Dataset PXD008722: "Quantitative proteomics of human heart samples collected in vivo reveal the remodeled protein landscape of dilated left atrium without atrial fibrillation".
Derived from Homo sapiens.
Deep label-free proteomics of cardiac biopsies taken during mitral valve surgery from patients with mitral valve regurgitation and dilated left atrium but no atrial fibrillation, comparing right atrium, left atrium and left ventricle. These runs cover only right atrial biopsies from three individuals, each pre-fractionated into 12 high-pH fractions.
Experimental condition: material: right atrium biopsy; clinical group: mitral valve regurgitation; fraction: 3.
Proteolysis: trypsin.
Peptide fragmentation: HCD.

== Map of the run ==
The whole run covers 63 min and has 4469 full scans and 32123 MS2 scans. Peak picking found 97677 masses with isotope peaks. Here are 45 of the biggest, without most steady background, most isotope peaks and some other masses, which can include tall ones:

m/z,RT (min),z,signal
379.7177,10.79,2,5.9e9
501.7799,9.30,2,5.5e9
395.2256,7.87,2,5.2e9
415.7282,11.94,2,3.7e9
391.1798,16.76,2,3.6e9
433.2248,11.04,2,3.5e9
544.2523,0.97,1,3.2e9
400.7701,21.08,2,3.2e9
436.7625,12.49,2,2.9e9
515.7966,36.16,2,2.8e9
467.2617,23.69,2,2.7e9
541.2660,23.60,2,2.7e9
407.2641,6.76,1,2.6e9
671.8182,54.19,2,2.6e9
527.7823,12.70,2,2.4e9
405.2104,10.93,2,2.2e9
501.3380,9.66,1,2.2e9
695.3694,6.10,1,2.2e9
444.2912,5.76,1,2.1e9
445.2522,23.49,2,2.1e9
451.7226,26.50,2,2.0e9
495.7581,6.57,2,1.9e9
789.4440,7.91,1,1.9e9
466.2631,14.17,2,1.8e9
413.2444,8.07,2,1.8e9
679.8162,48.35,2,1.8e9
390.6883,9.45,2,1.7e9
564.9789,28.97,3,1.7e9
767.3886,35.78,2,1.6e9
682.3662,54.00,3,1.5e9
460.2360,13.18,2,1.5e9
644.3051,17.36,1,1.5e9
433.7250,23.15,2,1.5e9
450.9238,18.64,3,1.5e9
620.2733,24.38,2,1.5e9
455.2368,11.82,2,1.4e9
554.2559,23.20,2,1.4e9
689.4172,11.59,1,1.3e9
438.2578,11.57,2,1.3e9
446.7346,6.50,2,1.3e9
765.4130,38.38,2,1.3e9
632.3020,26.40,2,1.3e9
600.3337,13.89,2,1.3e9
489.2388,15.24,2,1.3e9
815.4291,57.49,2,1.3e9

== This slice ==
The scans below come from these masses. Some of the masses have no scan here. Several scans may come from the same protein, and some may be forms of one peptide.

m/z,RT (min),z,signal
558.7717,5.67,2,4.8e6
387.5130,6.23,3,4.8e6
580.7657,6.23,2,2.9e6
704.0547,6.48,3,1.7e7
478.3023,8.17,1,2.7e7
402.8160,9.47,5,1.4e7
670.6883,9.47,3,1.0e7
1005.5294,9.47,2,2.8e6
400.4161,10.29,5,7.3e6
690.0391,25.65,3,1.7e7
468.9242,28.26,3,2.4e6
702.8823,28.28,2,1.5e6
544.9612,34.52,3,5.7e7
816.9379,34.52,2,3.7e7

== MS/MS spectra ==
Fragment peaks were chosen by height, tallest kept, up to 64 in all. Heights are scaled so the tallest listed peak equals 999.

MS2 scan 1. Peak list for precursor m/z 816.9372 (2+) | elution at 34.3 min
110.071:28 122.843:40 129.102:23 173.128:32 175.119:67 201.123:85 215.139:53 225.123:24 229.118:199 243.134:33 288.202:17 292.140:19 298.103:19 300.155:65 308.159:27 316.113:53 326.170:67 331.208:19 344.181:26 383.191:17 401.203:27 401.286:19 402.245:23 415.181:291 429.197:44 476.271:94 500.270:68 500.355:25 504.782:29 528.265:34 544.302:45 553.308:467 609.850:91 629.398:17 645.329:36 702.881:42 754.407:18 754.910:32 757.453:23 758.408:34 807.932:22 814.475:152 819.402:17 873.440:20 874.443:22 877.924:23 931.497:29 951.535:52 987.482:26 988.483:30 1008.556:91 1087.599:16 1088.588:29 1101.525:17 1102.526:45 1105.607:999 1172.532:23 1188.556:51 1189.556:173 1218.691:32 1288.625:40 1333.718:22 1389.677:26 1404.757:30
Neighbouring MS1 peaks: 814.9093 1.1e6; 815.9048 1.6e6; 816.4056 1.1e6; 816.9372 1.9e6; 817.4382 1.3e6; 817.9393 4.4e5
Fragment ions: 110.071 -> immonium H | 175.119 -> y1 | 201.123 -> a2 | 229.118 -> b2 | 288.202 -> y2 | 292.140 -> internal PGH | 298.103 -> internal EAD-H2O | 300.155 -> b3 | 316.113 -> internal EAD | 326.170 -> internal DIP | 383.191 -> internal DIPG | 401.286 -> y3 | 415.181 -> b4 | 429.197 -> internal EADI | 476.271 -> y8 2+ | 500.270 -> a5 | 500.355 -> y4 | 504.782 -> y9 2+ | 528.265 -> b5 | 544.302 -> y10-H2O 2+ | 553.308 -> y10 2+ | 609.850 -> y11 2+ | 629.398 -> y5 | 702.881 -> y13 2+ | 757.453 -> y6 | 807.932 -> p-H2O 2+ | 814.475 -> y7 | 819.402 -> b8 | 951.535 -> y8 | 1008.556 -> y9 | 1087.599 -> y10-H2O | 1088.588 -> y10-NH3 | 1105.607 -> y10 | 1218.691 -> y11 | 1333.718 -> y12 | 1404.757 -> y13
Rank 1: VEADIPGHGQEVLIR, high
From: Myoglobin (MB, P02144)
Likely also present: ELTVSNNDINEAGVR [z=2] - 243.134 -> b2 | 331.208 -> y3 | 344.181 -> b3 | 402.245 -> y4 | 645.329 -> y6 | 873.440 -> y8 | 987.482 -> y9 | 1101.525 -> y10 | 1188.556 -> y11

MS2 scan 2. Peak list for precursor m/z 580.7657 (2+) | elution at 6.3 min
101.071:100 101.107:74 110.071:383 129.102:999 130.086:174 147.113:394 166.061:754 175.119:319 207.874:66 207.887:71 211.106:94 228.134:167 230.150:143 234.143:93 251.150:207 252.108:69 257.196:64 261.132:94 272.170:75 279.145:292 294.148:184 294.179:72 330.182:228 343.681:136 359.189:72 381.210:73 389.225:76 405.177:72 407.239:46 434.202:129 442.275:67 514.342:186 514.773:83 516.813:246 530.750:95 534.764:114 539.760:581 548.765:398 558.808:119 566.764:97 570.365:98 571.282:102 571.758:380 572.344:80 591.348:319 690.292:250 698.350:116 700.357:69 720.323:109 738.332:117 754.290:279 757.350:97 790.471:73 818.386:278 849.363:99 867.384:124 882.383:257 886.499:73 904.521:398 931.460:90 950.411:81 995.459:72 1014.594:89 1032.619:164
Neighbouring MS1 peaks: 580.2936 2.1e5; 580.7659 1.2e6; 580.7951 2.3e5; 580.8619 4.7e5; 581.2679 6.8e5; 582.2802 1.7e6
Fragment ions: 101.107 -> immonium K | 110.071 -> immonium H | 129.102 -> y1-H2O | 130.086 -> y1-NH3 | 147.113 -> y1 | 166.061 -> b1 | 230.150 -> y2-CH4SO | 251.150 -> a2 | 261.132 -> b2-H2O | 279.145 -> b2 | 294.148 -> y2 | 359.189 -> y3-CH4SO | 389.225 -> b3-H2O | 405.177 -> y3-H2O | 407.239 -> b3 | 548.765 -> p-CH4SO 2+ | 571.758 -> p-H2O 2+ | 690.292 -> y6-CH4SO | 720.323 -> b6-H2O | 738.332 -> b6 | 754.290 -> y6 | 818.386 -> y7-CH4SO | 849.363 -> b7-H2O | 867.384 -> b7 | 882.383 -> y7 | 995.459 -> y8
Rank 1: (+27.99)-HLKSEDEM(+15.99)K, fairly high
From: Myoglobin (MB, P02144)

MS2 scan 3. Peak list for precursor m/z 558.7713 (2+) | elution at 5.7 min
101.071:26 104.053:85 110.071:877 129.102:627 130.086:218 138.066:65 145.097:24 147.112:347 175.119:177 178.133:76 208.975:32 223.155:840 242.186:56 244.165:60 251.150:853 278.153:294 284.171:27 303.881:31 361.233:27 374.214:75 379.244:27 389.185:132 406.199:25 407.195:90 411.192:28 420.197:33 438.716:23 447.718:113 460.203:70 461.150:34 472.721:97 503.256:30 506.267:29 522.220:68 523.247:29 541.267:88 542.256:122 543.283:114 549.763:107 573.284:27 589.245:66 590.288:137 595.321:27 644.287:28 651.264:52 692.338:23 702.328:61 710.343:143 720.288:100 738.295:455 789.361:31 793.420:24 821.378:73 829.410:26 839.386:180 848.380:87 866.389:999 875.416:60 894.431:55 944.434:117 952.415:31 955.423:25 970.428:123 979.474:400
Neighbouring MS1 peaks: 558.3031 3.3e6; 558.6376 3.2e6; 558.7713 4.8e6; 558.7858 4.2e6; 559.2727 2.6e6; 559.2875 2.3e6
Fragment ions: 104.053 -> immonium M | 110.071 -> immonium H | 129.102 -> y1-H2O | 130.086 -> y1-NH3 | 147.112 -> y1 | 223.155 -> a2 | 242.186 -> internal LK | 251.150 -> b2 | 278.153 -> y2 | 361.233 -> b3-H2O | 379.244 -> b3 | 389.185 -> y3-H2O | 407.195 -> y3 | 411.192 -> b7-H2O 2+ | 420.197 -> b7 2+ | 460.203 -> internal KSED | 461.150 -> internal SEDE | 522.220 -> y4 | 549.763 -> p-H2O 2+ | 595.321 -> b5 | 651.264 -> y5 | 692.338 -> b6-H2O | 710.343 -> b6 | 720.288 -> y6-H2O | 738.295 -> y6 | 821.378 -> b7-H2O | 839.386 -> b7 | 848.380 -> y7-H2O | 866.389 -> y7 | 952.415 -> b8-H2O | 970.428 -> b8 | 979.474 -> y8
Rank 1: HLKSEDEMK, high
From: Myoglobin (MB, P02144)

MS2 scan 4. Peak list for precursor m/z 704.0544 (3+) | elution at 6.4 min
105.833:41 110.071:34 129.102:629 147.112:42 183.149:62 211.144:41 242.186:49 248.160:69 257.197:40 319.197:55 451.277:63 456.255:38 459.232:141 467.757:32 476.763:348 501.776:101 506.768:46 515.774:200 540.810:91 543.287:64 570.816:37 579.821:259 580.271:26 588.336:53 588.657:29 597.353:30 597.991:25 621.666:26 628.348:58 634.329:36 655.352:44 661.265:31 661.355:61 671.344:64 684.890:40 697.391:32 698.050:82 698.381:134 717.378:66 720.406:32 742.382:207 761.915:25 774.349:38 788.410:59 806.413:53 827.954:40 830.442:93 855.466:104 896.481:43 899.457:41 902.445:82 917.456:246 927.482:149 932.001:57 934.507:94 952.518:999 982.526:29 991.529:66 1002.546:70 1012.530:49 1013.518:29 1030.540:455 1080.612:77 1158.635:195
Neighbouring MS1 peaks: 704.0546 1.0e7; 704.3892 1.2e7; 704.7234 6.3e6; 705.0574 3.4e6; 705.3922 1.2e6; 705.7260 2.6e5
Fragment ions: 110.071 -> immonium H | 129.102 -> b2 2+ | 147.112 -> y1 | 183.149 -> internal PL-CO | 211.144 -> internal PL | 242.186 -> internal IK | 248.160 -> y2 | 257.197 -> b2 | 319.197 -> y3 | 451.277 -> b4 | 456.255 -> y4 | 459.232 -> b8 2+ | 467.757 -> y9-H2O 2+ | 476.763 -> y9 2+ | 506.768 -> b9-H2O 2+ | 515.774 -> b9 2+ | 540.810 -> y10 2+ | 543.287 -> y5 | 570.816 -> b10-H2O 2+ | 579.821 -> b10 2+ | 588.336 -> b5 | 597.353 -> y11 2+ | 628.348 -> b11 2+ | 634.329 -> internal PLAQSH | 661.355 -> y18 3+ | 671.344 -> y6 | 684.890 -> b12 2+ | 697.391 -> y13 2+ | 698.050 -> p-H2O 3+ | 698.381 -> p-NH3 3+ | 717.378 -> b6 | 720.406 -> b13 2+ | 742.382 -> y7 | 761.915 -> y14 2+ | 788.410 -> b7 | 827.954 -> b15 2+ | 830.442 -> y15 2+ | 855.466 -> y8 | 896.481 -> b16 2+ | 917.456 -> b8 | 927.482 -> y17 2+ | 932.001 -> b17 2+ | 934.507 -> y9-H2O | 952.518 -> y9 | 982.526 -> b18 2+ | 991.529 -> y18 2+ | 1002.546 -> a9 | 1012.530 -> b9-H2O | 1013.518 -> b9-NH3 | 1030.540 -> b9 | 1080.612 -> y10 | 1158.635 -> b10
Rank 1: KKGHHEAEIKPLAQSHATK, medium; else KKGHHEAELKPLAQSHATK, very low
From: Myoglobin (MB, P02144)

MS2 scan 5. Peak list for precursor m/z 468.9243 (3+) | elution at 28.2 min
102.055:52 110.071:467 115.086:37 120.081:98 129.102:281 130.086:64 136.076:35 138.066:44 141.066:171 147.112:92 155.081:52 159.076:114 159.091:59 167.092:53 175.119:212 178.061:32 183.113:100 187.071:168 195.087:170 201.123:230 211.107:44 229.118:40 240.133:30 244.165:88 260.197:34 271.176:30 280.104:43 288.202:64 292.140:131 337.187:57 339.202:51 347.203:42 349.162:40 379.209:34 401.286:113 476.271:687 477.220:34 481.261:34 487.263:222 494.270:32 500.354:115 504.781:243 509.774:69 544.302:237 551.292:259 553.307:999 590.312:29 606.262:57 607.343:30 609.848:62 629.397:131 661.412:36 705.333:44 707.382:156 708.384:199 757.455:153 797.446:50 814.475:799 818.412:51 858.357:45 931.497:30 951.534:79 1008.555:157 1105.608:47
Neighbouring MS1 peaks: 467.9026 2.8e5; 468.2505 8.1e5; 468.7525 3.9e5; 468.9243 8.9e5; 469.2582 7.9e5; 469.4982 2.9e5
Relative to scan 1, the neutral mass is about 228.11 Da lighter. Shared peaks include scan 1's y7, y8, y8 2+, y9, y9 2+, y10, y10 2+ and y11 2+. Moved by the same mass: that scan's b4 to 187.071 (b2 here).
Fragment ions: 102.055 -> immonium E | 110.071 -> immonium H | 155.081 -> internal PG | 159.076 -> a2 | 167.092 -> internal GH-CO | 175.119 -> y1 | 187.071 -> b2 | 195.087 -> internal GH | 201.123 -> internal DI-CO | 229.118 -> internal DI | 271.176 -> y2-NH3 | 288.202 -> y2 | 292.140 -> internal PGH | 349.162 -> internal PGHG | 401.286 -> y3 | 476.271 -> y8 2+ | 477.220 -> internal PGHGQ | 500.354 -> y4 | 504.781 -> y9 2+ | 544.302 -> y10-H2O 2+ | 553.307 -> y10 2+ | 606.262 -> internal PGHGQE | 609.848 -> y11 2+ | 629.397 -> y5 | 757.455 -> y6 | 797.446 -> y7-NH3 | 814.475 -> y7 | 951.534 -> y8 | 1008.555 -> y9 | 1105.608 -> y10
Rank 1: ADIPGHGQEVLIR, high
From: Myoglobin (MB, P02144)

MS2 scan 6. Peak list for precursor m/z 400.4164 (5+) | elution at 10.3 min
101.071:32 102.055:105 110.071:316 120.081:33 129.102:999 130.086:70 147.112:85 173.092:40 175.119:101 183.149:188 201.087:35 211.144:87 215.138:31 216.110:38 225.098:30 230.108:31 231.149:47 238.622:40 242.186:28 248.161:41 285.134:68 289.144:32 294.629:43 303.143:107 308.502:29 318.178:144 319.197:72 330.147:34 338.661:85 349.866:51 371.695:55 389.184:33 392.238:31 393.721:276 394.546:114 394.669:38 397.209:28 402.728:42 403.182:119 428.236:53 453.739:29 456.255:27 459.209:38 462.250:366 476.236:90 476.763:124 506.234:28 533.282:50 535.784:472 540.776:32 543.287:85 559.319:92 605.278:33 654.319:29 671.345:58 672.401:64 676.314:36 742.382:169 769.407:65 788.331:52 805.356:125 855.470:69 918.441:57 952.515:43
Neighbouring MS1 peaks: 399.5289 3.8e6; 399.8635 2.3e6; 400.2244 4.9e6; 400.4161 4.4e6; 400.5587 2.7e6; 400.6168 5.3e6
Fragment ions: 101.071 -> immonium Q | 102.055 -> immonium E | 110.071 -> immonium H | 129.102 -> y1-H2O | 130.086 -> y1-NH3 | 147.112 -> y1 | 230.108 -> b4-NH3 2+ | 238.622 -> b4 2+ | 248.161 -> y2 | 294.629 -> b5-NH3 2+ | 303.143 -> b5 2+ | 318.178 -> y9 3+ | 319.197 -> y3 | 330.147 -> b6-NH3 2+ | 338.661 -> b6 2+ | 371.695 -> y7 2+ | 394.669 -> b7-NH3 2+ | 403.182 -> b7 2+ | 428.236 -> y8 2+ | 456.255 -> y4 | 459.209 -> b4-NH3 | 476.236 -> b4 | 476.763 -> y9 2+ | 543.287 -> y5 | 605.278 -> b5 | 654.319 -> y6-NH3 | 671.345 -> y6 | 676.314 -> b6 | 742.382 -> y7 | 788.331 -> b7-NH3 | 805.356 -> b7 | 855.470 -> y8 | 918.441 -> b8 | 952.515 -> y9
Rank 1: KGH(+15.99)HEAEIKPLAQSHATK, very low; else KGHH(+15.99)EAEIKPLAQSHATK, very low; else KGH(+15.99)HEAELKPLAQSHATK, very low
From: Myoglobin (MB, P02144), if the peptide is right

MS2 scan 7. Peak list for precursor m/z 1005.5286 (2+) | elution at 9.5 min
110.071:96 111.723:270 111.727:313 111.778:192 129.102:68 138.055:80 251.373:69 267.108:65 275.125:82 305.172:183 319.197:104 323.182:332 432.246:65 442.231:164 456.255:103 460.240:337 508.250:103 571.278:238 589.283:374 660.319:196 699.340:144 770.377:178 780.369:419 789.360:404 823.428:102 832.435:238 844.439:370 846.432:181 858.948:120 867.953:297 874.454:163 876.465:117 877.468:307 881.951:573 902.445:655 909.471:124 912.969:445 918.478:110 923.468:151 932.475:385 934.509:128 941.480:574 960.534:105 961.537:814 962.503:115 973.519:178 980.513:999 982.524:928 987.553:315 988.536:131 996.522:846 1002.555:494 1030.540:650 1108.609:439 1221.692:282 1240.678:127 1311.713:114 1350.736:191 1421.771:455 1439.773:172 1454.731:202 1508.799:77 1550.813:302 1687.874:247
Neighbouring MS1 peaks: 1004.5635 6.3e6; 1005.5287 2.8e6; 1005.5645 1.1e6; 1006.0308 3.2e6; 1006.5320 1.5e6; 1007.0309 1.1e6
Fragment ions: 110.071 -> immonium H | 129.102 -> y1-H2O | 267.108 -> internal HE | 275.125 -> internal HH | 305.172 -> b3-H2O | 319.197 -> y3 | 323.182 -> b3 | 432.246 -> a4 | 442.231 -> b4-H2O | 456.255 -> y4 | 460.240 -> b4 | 571.278 -> y5 | 589.283 -> b5 | 660.319 -> b6 | 699.340 -> y6 | 770.377 -> y7 | 789.360 -> b7 | 844.439 -> y15 2+ | 846.432 -> b15 2+ | 874.454 -> a8 | 881.951 -> b16 2+ | 902.445 -> b8 | 912.969 -> y16 2+ | 923.468 -> b17-H2O 2+ | 932.475 -> b17 2+ | 941.480 -> y17 2+ | 962.503 -> y9-H2O | 980.513 -> y9 | 996.522 -> p-H2O 2+ | 1030.540 -> b9 | 1108.609 -> y10 | 1221.692 -> y11 | 1240.678 -> b11 | 1311.713 -> b12 | 1350.736 -> y12 | 1421.771 -> y13 | 1439.773 -> b13 | 1550.813 -> y14 | 1687.874 -> y15
Rank 1: KGHHEAEIKPLAQS(+27.99)HATK, low; else KGHHEAELKPLAQS(+27.99)HATK, low
From: Myoglobin (MB, P02144)

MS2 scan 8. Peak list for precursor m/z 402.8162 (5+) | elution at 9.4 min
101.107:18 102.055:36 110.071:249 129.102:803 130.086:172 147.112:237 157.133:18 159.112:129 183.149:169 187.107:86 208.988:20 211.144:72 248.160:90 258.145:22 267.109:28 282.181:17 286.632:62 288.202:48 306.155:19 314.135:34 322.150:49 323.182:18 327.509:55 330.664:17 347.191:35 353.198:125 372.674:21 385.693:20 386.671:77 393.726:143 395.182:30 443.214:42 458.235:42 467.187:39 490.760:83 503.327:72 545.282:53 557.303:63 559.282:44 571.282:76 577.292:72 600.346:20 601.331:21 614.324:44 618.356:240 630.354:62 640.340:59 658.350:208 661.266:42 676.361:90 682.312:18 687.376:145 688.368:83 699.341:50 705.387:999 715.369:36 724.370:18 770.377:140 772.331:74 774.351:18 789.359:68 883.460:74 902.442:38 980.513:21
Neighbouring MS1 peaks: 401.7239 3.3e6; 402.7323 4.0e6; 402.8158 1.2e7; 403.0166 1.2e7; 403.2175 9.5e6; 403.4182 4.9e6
Fragment ions: 101.107 -> a1 | 102.055 -> immonium E | 110.071 -> immonium H | 129.102 -> y1-H2O | 130.086 -> y1-NH3 | 147.112 -> y1 | 248.160 -> y2 | 282.181 -> internal PLA | 286.632 -> b5-NH3 2+ | 306.155 -> b3-NH3 | 322.150 -> b6-NH3 2+ | 323.182 -> b3 | 327.509 -> y9 3+ | 330.664 -> b6 2+ | 385.693 -> y7 2+ | 386.671 -> b7-NH3 2+ | 395.182 -> b7 2+ | 443.214 -> b4-NH3 | 467.187 -> internal HEAE | 490.760 -> y9 2+ | 571.282 -> y5 | 682.312 -> y6-NH3 | 699.341 -> y6 | 770.377 -> y7 | 772.331 -> b7-NH3 | 789.359 -> b7 | 883.460 -> y8 | 902.442 -> b8 | 980.513 -> y9
Rank 1: KGHHEAEIKPLAQS(+27.99)HATK, very low; else KGHHEAEIKPLAQSHAT(+27.99)K, very low; else KGHHEAELKPLAQS(+27.99)HATK, very low
From: Myoglobin (MB, P02144)

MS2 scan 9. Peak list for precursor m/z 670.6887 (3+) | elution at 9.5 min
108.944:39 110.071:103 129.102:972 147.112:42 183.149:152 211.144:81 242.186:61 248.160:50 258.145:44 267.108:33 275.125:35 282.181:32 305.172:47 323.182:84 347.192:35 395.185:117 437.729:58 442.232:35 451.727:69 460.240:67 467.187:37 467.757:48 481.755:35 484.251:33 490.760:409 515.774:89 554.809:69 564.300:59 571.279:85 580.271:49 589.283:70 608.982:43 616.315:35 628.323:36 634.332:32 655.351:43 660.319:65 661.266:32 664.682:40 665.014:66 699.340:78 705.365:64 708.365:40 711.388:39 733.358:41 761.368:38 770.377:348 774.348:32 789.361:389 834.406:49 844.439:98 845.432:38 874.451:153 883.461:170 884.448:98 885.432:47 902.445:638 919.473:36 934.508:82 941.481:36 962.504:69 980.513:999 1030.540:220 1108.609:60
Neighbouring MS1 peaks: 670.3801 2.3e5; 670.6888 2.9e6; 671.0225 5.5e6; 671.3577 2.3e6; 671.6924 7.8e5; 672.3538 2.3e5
Fragment ions: 110.071 -> immonium H | 129.102 -> y1-H2O | 147.112 -> y1 | 183.149 -> internal PL-CO | 211.144 -> internal PL | 242.186 -> internal IK | 258.145 -> y2-H2O | 267.108 -> internal HE | 275.125 -> internal HH | 282.181 -> internal PLA | 305.172 -> b3-H2O | 323.182 -> b3 | 347.192 -> y3 | 395.185 -> b7 2+ | 442.232 -> y8 2+ | 451.727 -> b8 2+ | 460.240 -> b4 | 467.187 -> internal HEAE | 481.755 -> y9-H2O 2+ | 484.251 -> y4 | 490.760 -> y9 2+ | 515.774 -> b9 2+ | 554.809 -> y10 2+ | 564.300 -> b10 2+ | 571.279 -> y5 | 589.283 -> b5 | 608.982 -> y16 3+ | 634.332 -> internal PLAQSH | 660.319 -> b6 | 664.682 -> p-H2O 3+ | 665.014 -> p-NH3 3+ | 699.340 -> y6 | 711.388 -> y13 2+ | 761.368 -> a7 | 770.377 -> y7 | 789.361 -> b7 | 844.439 -> y15 2+ | 874.451 -> a8 | 883.461 -> y8 | 902.445 -> b8 | 941.481 -> y17 2+ | 962.504 -> y9-H2O | 980.513 -> y9 | 1030.540 -> b9 | 1108.609 -> y10
Rank 1: KGHHEAEIKPLAQSHAT(+27.99)K, low; else KGHHEAELKPLAQSHAT(+27.99)K, very low
From: Myoglobin (MB, P02144), if the peptide is right

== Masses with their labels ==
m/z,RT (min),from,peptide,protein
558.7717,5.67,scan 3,HLKSEDEMK,MB
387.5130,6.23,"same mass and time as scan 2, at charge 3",(+27.99)-HLKSEDEM(+15.99)K,MB
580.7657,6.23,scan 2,(+27.99)-HLKSEDEM(+15.99)K,MB
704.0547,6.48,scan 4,KKGHHEAEIKPLAQSHATK (I or L uncertain),MB
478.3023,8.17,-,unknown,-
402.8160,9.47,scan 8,KGHHEAEIKPLAQS(+27.99)HATK (site uncertain),MB
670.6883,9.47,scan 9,KGHHEAEIKPLAQSHAT(+27.99)K (only a guess),"MB, if the peptide is right"
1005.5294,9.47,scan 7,KGHHEAEIKPLAQS(+27.99)HATK (I or L uncertain),MB
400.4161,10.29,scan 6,KGH(+15.99)HEAEIKPLAQSHATK (only a guess),"MB, if the peptide is right"
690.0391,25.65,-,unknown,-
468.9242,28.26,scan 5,ADIPGHGQEVLIR,MB
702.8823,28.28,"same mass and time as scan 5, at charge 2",ADIPGHGQEVLIR,MB
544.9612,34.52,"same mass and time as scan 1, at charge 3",VEADIPGHGQEVLIR,MB
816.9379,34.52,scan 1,VEADIPGHGQEVLIR,MB

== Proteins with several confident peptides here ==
- Scans 1, 2, 3, 4, 5, 7 and 8: 5 peptides of Myoglobin (MB, P02144). These scans cover residues 18-32, 49-57 and 79-97 of its 154 residues. Scans 6 and 9 may belong here too.